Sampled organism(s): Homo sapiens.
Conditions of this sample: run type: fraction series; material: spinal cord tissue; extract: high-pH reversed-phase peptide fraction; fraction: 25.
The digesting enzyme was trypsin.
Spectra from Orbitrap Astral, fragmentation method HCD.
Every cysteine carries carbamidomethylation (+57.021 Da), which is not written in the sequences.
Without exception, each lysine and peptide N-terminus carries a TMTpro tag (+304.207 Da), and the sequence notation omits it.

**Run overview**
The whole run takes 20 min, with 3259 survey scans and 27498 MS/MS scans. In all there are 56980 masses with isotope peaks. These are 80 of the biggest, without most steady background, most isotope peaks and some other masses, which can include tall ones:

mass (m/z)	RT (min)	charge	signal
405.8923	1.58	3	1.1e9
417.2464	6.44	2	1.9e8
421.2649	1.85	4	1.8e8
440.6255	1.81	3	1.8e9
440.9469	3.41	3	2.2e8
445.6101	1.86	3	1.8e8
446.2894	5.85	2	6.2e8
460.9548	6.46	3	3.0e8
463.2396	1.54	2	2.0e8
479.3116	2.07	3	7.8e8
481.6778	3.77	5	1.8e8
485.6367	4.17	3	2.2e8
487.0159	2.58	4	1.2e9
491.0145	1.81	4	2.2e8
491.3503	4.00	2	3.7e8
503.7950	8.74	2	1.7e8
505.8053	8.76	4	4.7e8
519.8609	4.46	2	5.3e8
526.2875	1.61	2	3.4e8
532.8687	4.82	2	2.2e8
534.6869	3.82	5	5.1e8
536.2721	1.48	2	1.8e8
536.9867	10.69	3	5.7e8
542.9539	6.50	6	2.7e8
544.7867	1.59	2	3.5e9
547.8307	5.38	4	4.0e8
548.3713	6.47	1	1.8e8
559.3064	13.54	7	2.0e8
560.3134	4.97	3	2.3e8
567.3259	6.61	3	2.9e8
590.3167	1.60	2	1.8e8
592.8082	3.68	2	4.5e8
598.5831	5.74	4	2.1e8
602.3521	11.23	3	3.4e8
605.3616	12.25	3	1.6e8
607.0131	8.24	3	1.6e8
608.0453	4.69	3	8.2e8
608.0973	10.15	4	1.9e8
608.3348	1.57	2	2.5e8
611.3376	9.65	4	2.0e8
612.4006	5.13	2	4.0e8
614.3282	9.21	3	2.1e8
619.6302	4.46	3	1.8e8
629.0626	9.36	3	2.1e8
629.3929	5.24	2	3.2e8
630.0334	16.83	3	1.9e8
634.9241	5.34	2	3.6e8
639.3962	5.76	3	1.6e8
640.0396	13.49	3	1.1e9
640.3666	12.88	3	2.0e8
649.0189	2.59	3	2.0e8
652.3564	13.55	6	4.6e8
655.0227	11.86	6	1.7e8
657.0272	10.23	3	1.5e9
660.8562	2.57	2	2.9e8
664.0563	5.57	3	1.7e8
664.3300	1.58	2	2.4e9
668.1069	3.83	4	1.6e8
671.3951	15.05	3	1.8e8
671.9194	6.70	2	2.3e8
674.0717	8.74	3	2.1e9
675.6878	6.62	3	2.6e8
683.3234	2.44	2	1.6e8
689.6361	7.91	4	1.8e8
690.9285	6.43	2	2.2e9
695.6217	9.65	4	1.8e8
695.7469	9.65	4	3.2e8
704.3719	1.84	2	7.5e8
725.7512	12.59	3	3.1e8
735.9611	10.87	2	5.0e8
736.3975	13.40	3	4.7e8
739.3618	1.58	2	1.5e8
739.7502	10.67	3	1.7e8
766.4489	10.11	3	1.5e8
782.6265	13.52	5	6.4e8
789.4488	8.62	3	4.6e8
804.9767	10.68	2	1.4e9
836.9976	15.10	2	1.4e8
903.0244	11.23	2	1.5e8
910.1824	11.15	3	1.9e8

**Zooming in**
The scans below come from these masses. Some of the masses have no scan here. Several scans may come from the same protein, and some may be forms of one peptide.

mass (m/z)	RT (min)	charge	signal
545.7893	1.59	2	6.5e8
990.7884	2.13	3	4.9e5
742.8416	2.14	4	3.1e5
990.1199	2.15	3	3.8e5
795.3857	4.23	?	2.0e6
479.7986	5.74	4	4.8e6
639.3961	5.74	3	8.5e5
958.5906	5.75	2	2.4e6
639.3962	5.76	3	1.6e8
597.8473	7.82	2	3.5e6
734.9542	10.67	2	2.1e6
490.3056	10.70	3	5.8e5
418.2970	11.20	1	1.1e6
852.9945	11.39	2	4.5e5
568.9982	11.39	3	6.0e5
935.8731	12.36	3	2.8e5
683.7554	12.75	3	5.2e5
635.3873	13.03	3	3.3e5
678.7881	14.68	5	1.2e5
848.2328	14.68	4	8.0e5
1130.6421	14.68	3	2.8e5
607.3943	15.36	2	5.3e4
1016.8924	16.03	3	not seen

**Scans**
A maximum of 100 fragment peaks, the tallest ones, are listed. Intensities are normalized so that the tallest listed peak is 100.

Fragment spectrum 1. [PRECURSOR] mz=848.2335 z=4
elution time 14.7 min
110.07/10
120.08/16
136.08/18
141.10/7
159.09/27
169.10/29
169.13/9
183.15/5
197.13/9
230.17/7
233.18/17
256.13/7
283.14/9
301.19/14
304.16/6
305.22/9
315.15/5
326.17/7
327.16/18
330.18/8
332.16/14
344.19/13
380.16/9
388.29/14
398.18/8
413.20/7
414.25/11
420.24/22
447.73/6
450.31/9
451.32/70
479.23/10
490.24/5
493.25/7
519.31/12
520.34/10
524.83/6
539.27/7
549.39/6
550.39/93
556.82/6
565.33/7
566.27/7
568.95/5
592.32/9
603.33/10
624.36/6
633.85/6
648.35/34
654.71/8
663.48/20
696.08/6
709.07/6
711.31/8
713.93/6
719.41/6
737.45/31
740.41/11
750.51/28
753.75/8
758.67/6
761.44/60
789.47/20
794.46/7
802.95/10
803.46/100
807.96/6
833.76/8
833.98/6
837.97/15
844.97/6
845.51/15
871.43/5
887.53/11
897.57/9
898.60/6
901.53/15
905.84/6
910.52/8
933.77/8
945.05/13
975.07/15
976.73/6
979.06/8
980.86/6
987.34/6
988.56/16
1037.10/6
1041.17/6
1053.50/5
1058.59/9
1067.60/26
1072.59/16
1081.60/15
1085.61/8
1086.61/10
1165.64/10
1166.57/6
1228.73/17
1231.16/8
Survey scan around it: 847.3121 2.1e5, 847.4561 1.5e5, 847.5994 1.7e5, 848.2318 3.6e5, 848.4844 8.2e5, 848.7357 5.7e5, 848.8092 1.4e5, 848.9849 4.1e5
Likeliest peptide: DVEIPLDSKPVSSWPAYFSIVK, firm
Fragment assignments:
y1	451.32
y2	550.39
y3	663.48
y4	750.51
y5	897.57
y8	1228.73
b1	420.24
b2	519.31
b3	648.35
b4	761.44
b7	1086.61
b9++	803.46
b11++	901.53
b12++	945.05
b13++	988.56
b14++	1081.60
b16++	1165.64
b9-H2O++	794.46
b14-H2O++	1072.59
internal PA-CO	141.10
internal PA	169.10
internal PV-CO	169.13
internal PV	197.13
internal PLD	326.17
internal PAY	332.16
internal PLDS	413.20
internal PAYF	479.23
internal SK	520.34
internal PLDSK	845.51
imm. F	120.08
imm. Y	136.08
imm. W	159.09
whole tag	305.22

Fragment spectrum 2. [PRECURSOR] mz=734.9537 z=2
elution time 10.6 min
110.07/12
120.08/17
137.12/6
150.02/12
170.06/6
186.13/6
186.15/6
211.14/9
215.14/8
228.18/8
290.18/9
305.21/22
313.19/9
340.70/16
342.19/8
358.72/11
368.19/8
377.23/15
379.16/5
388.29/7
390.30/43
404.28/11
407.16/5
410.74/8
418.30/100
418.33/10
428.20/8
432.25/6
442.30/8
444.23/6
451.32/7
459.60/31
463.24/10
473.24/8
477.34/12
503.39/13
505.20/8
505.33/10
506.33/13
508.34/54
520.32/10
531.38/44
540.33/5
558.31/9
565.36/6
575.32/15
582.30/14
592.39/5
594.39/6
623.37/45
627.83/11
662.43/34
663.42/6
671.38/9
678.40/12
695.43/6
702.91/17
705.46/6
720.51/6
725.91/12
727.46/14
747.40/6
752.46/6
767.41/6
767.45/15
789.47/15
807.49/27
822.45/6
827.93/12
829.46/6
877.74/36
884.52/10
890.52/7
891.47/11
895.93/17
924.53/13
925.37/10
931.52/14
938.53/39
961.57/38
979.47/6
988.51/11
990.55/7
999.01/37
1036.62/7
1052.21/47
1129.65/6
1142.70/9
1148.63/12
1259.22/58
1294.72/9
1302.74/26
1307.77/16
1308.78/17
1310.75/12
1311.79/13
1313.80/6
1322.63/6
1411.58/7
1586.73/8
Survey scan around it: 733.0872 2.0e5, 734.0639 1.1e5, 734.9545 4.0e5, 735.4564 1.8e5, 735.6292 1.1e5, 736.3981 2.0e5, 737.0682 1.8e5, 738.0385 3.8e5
Likeliest peptide: ILMAIN(+0.98)GK, firm
Fragment assignments:
y1	451.32
y2	508.34
y3	623.37
y5	807.49
y6	938.53
b1	418.30
b2	531.38
b3	662.43
b6	961.57
a1	390.30
a2	503.39
whole tag	305.21

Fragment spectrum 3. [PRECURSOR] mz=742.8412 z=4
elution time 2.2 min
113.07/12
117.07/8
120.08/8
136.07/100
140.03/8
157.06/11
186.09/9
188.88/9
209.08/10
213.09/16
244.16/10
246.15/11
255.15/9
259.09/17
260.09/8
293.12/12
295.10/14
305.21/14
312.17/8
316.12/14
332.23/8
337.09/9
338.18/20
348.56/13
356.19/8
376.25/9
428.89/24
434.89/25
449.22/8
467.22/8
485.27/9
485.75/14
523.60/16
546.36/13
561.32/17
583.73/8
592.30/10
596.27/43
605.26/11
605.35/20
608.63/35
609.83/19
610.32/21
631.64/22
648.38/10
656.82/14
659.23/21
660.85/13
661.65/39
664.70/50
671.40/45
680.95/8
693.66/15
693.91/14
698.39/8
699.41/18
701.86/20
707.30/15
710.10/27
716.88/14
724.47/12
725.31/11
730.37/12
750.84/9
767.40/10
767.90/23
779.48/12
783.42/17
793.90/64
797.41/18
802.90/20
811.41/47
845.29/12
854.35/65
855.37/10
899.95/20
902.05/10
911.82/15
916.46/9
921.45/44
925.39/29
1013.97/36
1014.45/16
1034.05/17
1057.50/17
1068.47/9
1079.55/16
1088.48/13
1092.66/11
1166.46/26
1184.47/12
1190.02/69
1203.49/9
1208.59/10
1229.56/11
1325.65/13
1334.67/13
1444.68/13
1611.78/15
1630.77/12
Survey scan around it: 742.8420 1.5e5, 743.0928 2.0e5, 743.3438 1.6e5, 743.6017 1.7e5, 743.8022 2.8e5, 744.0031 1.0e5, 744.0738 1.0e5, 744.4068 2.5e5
Likeliest peptide: APSRPYQDTR(+0.98)GSYGSDAEEEEYR, good
Fragment assignments:
y2	338.18
y3	467.22
y4	596.27
y5	725.31
y6	854.35
y7	925.39
y10	1184.47
b1	376.25
b8++	610.32
b9++	660.85
b11++	767.90
b12++	811.41
b14++	921.45
y3-H2O	449.22
y5-H2O	707.30
y10-H2O	1166.46
y10-H2O++	583.73
b4-NH3	699.41
b10-H2O++	730.37
b12-NH3++	802.90
b16-NH3++	1013.97
internal GSD	260.09
internal PYQDT	605.26
imm. Y	136.07
whole tag	305.21

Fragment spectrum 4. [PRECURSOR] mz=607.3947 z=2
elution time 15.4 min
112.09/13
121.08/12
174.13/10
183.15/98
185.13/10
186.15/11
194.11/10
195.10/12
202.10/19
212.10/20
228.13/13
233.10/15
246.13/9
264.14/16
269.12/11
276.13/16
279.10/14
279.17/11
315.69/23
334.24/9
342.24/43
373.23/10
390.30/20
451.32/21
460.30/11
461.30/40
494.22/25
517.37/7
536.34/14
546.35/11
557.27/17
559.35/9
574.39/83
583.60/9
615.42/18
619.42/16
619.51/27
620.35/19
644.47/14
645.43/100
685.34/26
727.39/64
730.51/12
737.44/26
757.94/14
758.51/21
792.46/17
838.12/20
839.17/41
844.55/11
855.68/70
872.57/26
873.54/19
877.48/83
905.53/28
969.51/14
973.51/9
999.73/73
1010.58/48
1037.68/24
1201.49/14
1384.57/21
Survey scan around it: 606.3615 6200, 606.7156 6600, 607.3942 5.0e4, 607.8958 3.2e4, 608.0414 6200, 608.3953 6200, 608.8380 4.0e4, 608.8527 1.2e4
Likeliest peptide: GVLALNPLL, good
Fragment assignments:
y3	342.24
b2	461.30
b3	574.39
b4	645.43
b5	758.51
b6	872.57
a1	334.24
a5	730.51

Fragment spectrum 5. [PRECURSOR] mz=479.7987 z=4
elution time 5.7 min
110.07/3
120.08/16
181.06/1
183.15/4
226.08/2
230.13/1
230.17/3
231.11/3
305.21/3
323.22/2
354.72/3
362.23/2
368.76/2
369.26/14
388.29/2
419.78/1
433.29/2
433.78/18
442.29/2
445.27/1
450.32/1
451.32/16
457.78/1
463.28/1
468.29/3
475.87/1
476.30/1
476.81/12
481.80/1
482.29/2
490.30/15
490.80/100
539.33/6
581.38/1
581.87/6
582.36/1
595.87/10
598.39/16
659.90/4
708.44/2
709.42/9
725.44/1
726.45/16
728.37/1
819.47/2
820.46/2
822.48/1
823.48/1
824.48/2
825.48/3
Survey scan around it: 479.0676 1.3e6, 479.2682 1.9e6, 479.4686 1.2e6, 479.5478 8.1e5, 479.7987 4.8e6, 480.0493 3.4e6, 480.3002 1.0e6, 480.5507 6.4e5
Likeliest peptide: KENPLQFK, firm
Fragment assignments:
y1	451.32
y2	598.39
y3	726.45
b1++	369.26
b2++	433.78
b3++	490.80
b4++	539.33
b5++	595.87
b6++	659.90
y3-H2O	708.44
y3-NH3	709.42
b3-H2O++	481.80
b3-NH3++	482.29
imm. F	120.08
whole tag	305.21

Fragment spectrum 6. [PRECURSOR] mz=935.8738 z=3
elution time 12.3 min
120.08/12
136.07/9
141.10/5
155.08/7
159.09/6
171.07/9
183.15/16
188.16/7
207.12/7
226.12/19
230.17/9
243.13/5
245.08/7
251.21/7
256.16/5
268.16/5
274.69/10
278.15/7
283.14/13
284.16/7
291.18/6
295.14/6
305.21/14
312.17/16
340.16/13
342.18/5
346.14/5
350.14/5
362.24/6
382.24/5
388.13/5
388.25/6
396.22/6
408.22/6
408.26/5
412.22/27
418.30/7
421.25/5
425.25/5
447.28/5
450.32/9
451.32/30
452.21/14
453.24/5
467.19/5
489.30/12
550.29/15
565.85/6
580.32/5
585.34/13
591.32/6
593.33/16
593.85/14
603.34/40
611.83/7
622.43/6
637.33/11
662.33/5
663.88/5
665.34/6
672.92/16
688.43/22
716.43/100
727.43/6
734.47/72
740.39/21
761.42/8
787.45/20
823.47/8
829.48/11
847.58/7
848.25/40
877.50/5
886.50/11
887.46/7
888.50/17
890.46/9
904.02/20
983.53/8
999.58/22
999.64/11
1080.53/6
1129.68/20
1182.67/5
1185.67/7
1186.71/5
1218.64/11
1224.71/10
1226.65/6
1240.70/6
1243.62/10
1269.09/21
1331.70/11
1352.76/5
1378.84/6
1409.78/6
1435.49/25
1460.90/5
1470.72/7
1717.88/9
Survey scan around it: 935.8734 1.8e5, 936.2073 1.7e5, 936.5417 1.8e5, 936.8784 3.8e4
Likeliest peptide: GPSGIP(+15.99)GLQGPAGPIGPQGLP(+15.99)GLK, fair
Fragment assignments:
y1	451.32
y4	734.47
y8	1129.68
y9	1186.71
y9++	593.85
y12++	727.43
y16++	904.02
b1	362.24
b4	603.34
b5	716.43
b6	829.48
b7	886.50
b8	999.58
b12	1352.76
b13	1409.78
b4-H2O	585.34
internal GPA	226.12
internal GPI	268.16
internal QGP	283.14
internal GPQG	340.16
internal LQGP	396.22
whole tag	305.21

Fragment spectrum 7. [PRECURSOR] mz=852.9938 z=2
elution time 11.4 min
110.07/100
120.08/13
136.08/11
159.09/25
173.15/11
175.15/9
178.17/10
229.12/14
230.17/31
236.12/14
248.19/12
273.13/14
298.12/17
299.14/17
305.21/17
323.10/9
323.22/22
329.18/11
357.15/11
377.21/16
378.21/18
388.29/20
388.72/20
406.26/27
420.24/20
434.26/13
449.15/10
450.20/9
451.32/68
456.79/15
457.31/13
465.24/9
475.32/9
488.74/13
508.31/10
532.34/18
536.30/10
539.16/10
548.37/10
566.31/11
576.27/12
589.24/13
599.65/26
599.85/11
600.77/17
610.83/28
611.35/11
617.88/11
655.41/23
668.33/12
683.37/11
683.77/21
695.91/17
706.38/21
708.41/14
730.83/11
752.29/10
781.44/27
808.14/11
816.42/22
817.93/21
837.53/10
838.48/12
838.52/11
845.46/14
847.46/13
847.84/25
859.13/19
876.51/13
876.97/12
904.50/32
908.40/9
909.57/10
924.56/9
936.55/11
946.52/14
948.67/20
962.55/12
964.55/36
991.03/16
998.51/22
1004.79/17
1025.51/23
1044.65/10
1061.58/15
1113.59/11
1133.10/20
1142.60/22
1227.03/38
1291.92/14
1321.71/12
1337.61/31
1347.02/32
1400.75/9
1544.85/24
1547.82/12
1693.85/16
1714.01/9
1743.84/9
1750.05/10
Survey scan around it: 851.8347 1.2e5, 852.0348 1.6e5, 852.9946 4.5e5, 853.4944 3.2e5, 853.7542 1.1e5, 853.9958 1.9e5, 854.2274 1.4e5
Likeliest peptide: TEFVSLLCK, good
Fragment assignments:
y1	451.32
y2	611.35
y4	837.53
y5	924.56
b1	406.26
b4	781.44
imm. F	120.08
whole tag	305.21

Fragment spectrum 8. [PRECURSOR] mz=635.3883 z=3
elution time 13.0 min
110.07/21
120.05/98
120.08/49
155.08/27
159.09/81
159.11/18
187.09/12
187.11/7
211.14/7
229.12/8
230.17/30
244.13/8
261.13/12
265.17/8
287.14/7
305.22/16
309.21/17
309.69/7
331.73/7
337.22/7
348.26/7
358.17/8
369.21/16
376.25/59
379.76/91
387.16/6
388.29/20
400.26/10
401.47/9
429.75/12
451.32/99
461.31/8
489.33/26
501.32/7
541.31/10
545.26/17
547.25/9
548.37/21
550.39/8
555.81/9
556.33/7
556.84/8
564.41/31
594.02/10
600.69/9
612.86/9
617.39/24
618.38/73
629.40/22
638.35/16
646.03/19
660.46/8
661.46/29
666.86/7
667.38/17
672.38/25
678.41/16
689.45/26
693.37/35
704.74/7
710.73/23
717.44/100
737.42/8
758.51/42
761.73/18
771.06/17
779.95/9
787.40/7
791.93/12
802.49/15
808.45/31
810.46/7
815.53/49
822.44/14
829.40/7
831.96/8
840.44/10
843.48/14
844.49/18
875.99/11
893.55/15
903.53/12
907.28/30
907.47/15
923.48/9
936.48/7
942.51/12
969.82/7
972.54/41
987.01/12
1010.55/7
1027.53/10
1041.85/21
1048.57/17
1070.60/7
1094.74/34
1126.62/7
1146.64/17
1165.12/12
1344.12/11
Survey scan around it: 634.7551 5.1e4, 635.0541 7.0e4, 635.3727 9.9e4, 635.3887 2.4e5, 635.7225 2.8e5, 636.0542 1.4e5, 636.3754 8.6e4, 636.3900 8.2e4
Likeliest peptide: ALEVWSVGPPLK, firm
Fragment assignments:
y1	451.32
y2	564.41
y3	661.46
y4	758.51
y4++	379.76
y5	815.53
y7++	501.32
b1	376.25
b2	489.33
b3	618.38
b4	717.44
b5	903.53
b8	1146.64
b6-H2O	972.54
a1	348.26
a4	689.45
internal SVG	244.13
imm. W	159.09
whole tag	305.22

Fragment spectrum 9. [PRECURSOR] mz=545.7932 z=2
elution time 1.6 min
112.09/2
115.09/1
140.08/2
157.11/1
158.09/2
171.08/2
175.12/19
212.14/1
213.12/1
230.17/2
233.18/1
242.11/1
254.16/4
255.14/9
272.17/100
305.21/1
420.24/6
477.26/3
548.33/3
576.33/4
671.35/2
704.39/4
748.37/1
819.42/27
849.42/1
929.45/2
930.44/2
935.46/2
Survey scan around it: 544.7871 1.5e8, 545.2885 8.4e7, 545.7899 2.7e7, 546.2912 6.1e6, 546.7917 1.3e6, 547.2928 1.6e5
Likeliest peptide: DGVQDPR, firm
Fragment assignments:
y1	175.12
y2	272.17
y6	671.35
b1	420.24
b2	477.26
b3	576.33
b4	704.39
b5	819.42
y1-H2O	157.11
y1-NH3	158.09
y2-H2O	254.16
y2-NH3	255.14
a3	548.33
imm. R-NH3	112.09
whole tag	305.21

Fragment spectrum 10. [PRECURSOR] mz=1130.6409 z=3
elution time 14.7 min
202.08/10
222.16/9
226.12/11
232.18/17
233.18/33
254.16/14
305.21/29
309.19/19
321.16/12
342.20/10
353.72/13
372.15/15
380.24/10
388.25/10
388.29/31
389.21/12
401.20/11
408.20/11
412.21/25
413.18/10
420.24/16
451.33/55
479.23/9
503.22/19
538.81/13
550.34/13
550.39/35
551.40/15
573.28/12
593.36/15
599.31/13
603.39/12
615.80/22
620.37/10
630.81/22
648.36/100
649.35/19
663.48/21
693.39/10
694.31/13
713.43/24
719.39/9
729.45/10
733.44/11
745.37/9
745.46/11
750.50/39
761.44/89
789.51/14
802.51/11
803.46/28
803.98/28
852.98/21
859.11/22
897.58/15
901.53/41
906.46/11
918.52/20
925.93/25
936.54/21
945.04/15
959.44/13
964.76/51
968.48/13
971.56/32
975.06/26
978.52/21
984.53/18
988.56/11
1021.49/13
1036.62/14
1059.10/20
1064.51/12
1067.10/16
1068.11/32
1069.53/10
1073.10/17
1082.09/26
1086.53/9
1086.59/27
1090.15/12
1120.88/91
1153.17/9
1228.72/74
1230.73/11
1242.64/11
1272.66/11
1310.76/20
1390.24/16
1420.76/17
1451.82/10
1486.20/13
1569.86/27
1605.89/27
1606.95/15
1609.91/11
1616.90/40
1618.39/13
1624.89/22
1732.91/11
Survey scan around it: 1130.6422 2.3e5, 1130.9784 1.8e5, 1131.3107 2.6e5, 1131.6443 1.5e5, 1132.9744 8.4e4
Same neutral mass as scan 1, in a different charge state and at about the same time. The peaks in common include that scan's b7, b9++, b11++, b12++, b13++, y2, y4 and y8.
Likeliest peptide: DVEIPLDSKPVSSWPAYFSIVK, firm
Fragment assignments:
y2	550.39
y4	750.50
y8	1228.72
b1	420.24
b4	761.44
b6	971.56
b7	1086.59
b9++	803.46
b11++	901.53
b12++	945.04
b13++	988.56
b20++	1420.76
b12-NH3++	936.54
a4	733.44
internal VEI	342.20
internal PAYF	479.23
whole tag	305.21

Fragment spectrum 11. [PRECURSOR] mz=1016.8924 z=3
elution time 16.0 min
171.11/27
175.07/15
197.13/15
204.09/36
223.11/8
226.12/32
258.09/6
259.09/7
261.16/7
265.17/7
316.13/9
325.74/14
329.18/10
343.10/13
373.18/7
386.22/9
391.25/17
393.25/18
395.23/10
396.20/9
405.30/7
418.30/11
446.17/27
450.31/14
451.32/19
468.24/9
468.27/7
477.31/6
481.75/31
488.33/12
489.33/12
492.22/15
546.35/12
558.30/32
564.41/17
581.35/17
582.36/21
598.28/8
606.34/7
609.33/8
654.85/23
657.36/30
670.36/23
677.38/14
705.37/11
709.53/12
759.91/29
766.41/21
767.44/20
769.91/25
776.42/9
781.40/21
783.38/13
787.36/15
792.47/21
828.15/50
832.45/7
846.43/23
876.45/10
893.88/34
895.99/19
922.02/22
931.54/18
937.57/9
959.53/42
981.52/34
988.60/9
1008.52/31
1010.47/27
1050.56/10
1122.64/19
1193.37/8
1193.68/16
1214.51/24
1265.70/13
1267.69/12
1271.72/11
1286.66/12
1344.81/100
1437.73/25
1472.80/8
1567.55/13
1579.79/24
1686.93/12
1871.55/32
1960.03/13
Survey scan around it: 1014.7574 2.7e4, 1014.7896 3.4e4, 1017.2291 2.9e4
Likeliest peptide: LAPANGMPTGENVISVAELINAMK, good
Fragment assignments:
y1	451.32
y2	582.36
y4	767.44
y7	1122.64
y8	1193.68
b1	418.30
b2	489.33
b7	959.53

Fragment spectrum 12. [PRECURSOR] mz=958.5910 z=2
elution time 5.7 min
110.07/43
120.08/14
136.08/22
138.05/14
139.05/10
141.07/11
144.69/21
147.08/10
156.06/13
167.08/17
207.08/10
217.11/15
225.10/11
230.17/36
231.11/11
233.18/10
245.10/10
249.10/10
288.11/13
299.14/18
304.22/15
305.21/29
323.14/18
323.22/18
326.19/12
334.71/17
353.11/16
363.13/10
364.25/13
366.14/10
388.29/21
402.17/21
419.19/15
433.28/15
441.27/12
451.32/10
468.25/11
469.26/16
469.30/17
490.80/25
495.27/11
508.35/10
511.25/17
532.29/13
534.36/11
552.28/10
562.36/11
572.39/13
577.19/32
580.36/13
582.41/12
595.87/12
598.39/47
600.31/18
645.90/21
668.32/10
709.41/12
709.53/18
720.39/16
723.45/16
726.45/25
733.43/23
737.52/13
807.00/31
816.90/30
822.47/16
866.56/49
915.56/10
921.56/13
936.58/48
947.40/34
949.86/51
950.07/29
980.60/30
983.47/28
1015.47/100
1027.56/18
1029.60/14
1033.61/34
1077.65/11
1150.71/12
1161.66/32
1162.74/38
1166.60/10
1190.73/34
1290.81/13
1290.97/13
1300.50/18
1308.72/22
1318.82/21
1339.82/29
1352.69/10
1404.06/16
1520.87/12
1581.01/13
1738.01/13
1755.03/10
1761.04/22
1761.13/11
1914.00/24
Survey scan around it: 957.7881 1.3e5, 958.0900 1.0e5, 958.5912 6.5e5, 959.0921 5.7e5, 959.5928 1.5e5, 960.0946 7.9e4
Same neutral mass as scan 5, at another charge and at about the same time. Shared peaks include that scan's b5++, y1, y2 and y3.
Likeliest peptide: KENPLQFK, firm
Fragment assignments:
y1	451.32
y2	598.39
y3	726.45
y5	936.58
b1	737.52
b2	866.56
b3	980.60
b4	1077.65
b5	1190.73
b5++	595.87
b6	1318.82
b7++	733.43
y3-NH3	709.41
y6-NH3	1033.61
y7-H2O	1161.66
a1	709.53
a5	1162.74
a6	1290.81
precursor-NH3++	950.07
imm. F	120.08
whole tag	305.21

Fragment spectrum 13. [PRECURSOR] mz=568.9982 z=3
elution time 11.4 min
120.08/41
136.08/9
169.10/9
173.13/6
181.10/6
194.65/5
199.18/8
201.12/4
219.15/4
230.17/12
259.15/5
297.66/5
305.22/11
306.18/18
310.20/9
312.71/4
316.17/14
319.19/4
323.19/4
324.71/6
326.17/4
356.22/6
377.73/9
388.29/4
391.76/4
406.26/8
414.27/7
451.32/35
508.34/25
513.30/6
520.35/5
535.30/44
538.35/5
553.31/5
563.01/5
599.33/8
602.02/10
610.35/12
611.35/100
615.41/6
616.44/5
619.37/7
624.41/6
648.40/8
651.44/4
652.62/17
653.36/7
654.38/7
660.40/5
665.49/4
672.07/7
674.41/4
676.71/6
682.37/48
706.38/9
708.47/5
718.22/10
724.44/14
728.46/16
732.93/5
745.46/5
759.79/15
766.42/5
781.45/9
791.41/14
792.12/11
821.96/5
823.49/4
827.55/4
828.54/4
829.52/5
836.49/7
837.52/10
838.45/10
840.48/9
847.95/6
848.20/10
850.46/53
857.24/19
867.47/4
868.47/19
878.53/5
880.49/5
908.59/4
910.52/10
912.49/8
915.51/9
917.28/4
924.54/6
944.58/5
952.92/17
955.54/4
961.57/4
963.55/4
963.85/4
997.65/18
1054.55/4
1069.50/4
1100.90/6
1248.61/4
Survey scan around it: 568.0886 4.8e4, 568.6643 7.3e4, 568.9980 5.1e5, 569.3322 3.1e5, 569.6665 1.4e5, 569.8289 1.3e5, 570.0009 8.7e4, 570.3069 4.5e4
Same neutral mass as scan 7, in a different charge state and at about the same time. Recurring here: scan 7's b1, b4, y1, y2, y4 and y5.
Likeliest peptide: TEFVSLLCK, firm
Fragment assignments:
y1	451.32
y2	611.35
y2++	306.18
y3	724.44
y4	837.52
y5	924.54
b1	406.26
b2	535.30
b3	682.37
b4	781.45
b5	868.47
y2-NH3++	297.66
b5-H2O	850.46
b6-H2O	963.55
a3	654.38
a5	840.48
internal SL-CO	173.13
internal SL	201.12
imm. F	120.08
whole tag	305.22

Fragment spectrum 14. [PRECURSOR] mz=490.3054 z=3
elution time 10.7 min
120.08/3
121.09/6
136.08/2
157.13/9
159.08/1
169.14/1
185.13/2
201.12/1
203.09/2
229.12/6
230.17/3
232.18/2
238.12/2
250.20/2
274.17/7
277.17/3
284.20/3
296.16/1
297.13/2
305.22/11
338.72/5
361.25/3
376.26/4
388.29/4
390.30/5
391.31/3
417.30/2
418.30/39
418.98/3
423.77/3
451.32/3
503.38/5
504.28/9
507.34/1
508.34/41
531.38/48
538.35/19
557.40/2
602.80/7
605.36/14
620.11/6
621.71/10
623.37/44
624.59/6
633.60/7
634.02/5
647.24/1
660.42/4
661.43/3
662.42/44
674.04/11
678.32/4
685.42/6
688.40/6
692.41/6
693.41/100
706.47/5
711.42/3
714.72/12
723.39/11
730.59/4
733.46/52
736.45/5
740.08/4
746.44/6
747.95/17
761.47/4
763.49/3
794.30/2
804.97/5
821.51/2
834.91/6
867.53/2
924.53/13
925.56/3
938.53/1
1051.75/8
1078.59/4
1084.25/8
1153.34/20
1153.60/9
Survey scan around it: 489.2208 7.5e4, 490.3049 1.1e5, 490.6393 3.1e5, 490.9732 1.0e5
The same neutral mass as scan 2, in a different charge state and at about the same time. Shared peaks include scan 2's b1, b2, b3, y1, y2, y3 and y6.
Likeliest peptide: ILMAIN(+0.98)GK, firm
Fragment assignments:
y1	451.32
y2	508.34
y3	623.37
y4	736.45
y6	938.53
b1	418.30
b2	531.38
b3	662.42
b4	733.46
y3-H2O	605.36
a1	390.30
a2	503.38

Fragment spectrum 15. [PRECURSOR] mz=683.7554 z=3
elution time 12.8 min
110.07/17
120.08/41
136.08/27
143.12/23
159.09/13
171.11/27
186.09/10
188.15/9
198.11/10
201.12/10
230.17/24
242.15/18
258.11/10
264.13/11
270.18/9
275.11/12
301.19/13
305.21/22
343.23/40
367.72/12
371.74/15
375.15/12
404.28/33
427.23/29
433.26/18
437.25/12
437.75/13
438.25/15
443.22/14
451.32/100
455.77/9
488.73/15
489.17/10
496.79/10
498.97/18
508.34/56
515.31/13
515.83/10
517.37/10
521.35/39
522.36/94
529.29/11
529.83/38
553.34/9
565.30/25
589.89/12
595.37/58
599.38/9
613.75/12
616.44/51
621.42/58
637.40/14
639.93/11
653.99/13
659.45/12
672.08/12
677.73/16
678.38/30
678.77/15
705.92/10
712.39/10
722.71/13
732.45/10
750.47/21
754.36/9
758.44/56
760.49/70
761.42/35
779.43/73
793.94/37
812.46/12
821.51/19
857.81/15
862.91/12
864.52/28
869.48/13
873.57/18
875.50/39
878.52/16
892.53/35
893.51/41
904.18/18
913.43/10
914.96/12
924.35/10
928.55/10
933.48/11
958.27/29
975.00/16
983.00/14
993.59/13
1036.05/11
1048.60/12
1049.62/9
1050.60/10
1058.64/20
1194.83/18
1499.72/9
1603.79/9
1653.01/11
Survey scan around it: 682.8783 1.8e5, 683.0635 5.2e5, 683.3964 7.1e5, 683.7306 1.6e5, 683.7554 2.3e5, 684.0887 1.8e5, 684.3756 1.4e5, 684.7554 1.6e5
Likeliest peptide: VLVSGLQGLGAEVAK, firm
Fragment assignments:
y1	451.32
y2	522.36
y3	621.42
y4	750.47
y5	821.51
y6	878.52
b1	404.28
b2	517.37
b3	616.44
b5	760.49
b6	873.57
b8	1058.64
y4-H2O	732.45
y13-NH3++	758.44
internal LGA	242.15
internal GAE	258.11
whole tag	305.21

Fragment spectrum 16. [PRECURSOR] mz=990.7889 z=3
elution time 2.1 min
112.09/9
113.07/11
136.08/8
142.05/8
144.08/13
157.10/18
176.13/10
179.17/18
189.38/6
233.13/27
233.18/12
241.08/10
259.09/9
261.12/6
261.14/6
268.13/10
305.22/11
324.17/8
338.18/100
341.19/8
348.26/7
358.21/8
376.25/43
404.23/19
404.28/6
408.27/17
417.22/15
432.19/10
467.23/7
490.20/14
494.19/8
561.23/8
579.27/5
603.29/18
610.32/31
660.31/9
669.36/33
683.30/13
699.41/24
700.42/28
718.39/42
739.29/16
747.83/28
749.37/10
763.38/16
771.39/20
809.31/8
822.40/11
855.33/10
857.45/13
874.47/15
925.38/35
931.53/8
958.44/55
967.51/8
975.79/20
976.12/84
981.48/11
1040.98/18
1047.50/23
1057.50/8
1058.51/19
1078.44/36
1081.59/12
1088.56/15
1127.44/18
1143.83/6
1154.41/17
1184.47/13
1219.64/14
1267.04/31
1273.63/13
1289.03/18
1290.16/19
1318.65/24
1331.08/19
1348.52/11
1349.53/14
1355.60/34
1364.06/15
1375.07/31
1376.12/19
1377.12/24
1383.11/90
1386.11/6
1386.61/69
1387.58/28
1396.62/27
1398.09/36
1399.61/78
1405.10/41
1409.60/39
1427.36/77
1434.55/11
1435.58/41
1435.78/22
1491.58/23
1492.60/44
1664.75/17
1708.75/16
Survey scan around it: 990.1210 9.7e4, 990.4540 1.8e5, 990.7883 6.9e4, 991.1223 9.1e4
Likeliest peptide: APSRPYQDTRGSYGSDAEEEEYR picked at isotope +3, fair
Fragment assignments:
y2	338.18
y3	467.23
y7	925.38
y9	1127.44
y10	1184.47
y12	1434.55
y13	1491.58
b1	376.25
b8	1219.64
b8++	610.32
b17++	1057.50
b4-NH3	699.41
a1	348.26
imm. R-NH3	112.09
imm. Y	136.08
whole tag	305.22
b4-NH3 13C	700.42
y13 13C	1492.60

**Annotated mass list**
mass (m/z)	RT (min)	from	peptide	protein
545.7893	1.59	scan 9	DGVQDPR	PGRMC1
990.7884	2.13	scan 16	APSRPYQDTRGSYGSDAEEEEYR picked at isotope +3 (uncertain)	TJP2, if the peptide is right
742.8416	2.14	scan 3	APSRPYQDTR(+0.98)GSYGSDAEEEEYR	TJP2
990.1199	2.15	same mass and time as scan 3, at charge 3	APSRPYQDTR(+0.98)GSYGSDAEEEEYR	TJP2
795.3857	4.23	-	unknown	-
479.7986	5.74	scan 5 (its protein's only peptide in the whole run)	KENPLQFK	RDX (or a close relative) (rests on one peptide)
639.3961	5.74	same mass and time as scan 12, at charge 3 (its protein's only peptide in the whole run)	KENPLQFK	RDX (or a close relative) (rests on one peptide)
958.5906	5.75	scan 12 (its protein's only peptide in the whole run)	KENPLQFK	RDX (or a close relative) (rests on one peptide)
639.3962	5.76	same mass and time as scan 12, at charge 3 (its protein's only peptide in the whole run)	KENPLQFK	RDX (or a close relative) (rests on one peptide)
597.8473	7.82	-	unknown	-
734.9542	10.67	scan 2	ILMAIN(+0.98)GK	PGRMC1
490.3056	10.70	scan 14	ILMAIN(+0.98)GK	PGRMC1
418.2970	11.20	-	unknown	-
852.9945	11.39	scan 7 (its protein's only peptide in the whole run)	TEFVSLLCK	MYO1F (rests on one peptide)
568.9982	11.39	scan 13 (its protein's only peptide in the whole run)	TEFVSLLCK	MYO1F (rests on one peptide)
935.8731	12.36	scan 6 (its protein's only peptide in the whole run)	GPSGIP(+15.99)GLQGPAGPIGPQGLP(+15.99)GLK (uncertain)	COL8A2, if the peptide is right (rests on one peptide)
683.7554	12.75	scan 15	VLVSGLQGLGAEVAK	UBA7
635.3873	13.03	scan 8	ALEVWSVGPPLK	UBA7
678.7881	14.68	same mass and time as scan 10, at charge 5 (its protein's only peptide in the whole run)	DVEIPLDSKPVSSWPAYFSIVK	LAMA4 (rests on one peptide)
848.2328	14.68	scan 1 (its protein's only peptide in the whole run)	DVEIPLDSKPVSSWPAYFSIVK	LAMA4 (rests on one peptide)
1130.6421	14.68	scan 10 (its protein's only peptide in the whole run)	DVEIPLDSKPVSSWPAYFSIVK	LAMA4 (rests on one peptide)
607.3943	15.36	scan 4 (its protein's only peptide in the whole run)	GVLALNPLL	FUOM (rests on one peptide)
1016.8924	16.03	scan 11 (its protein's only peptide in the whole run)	LAPANGMPTGENVISVAELINAMK	LETM1 (rests on one peptide)

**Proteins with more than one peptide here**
- Scans 2, 9 and 14: 2 peptides of Membrane-associated progesterone receptor component 1 (PGRMC1, O00264). These scans cover residues 82-96 of its 195 residues.
- Scans 8 and 15: 2 peptides of Ubiquitin-like modifier-activating enzyme 7 (UBA7, P41226). These scans cover residues 35-49 and 793-804 of its 1012 residues.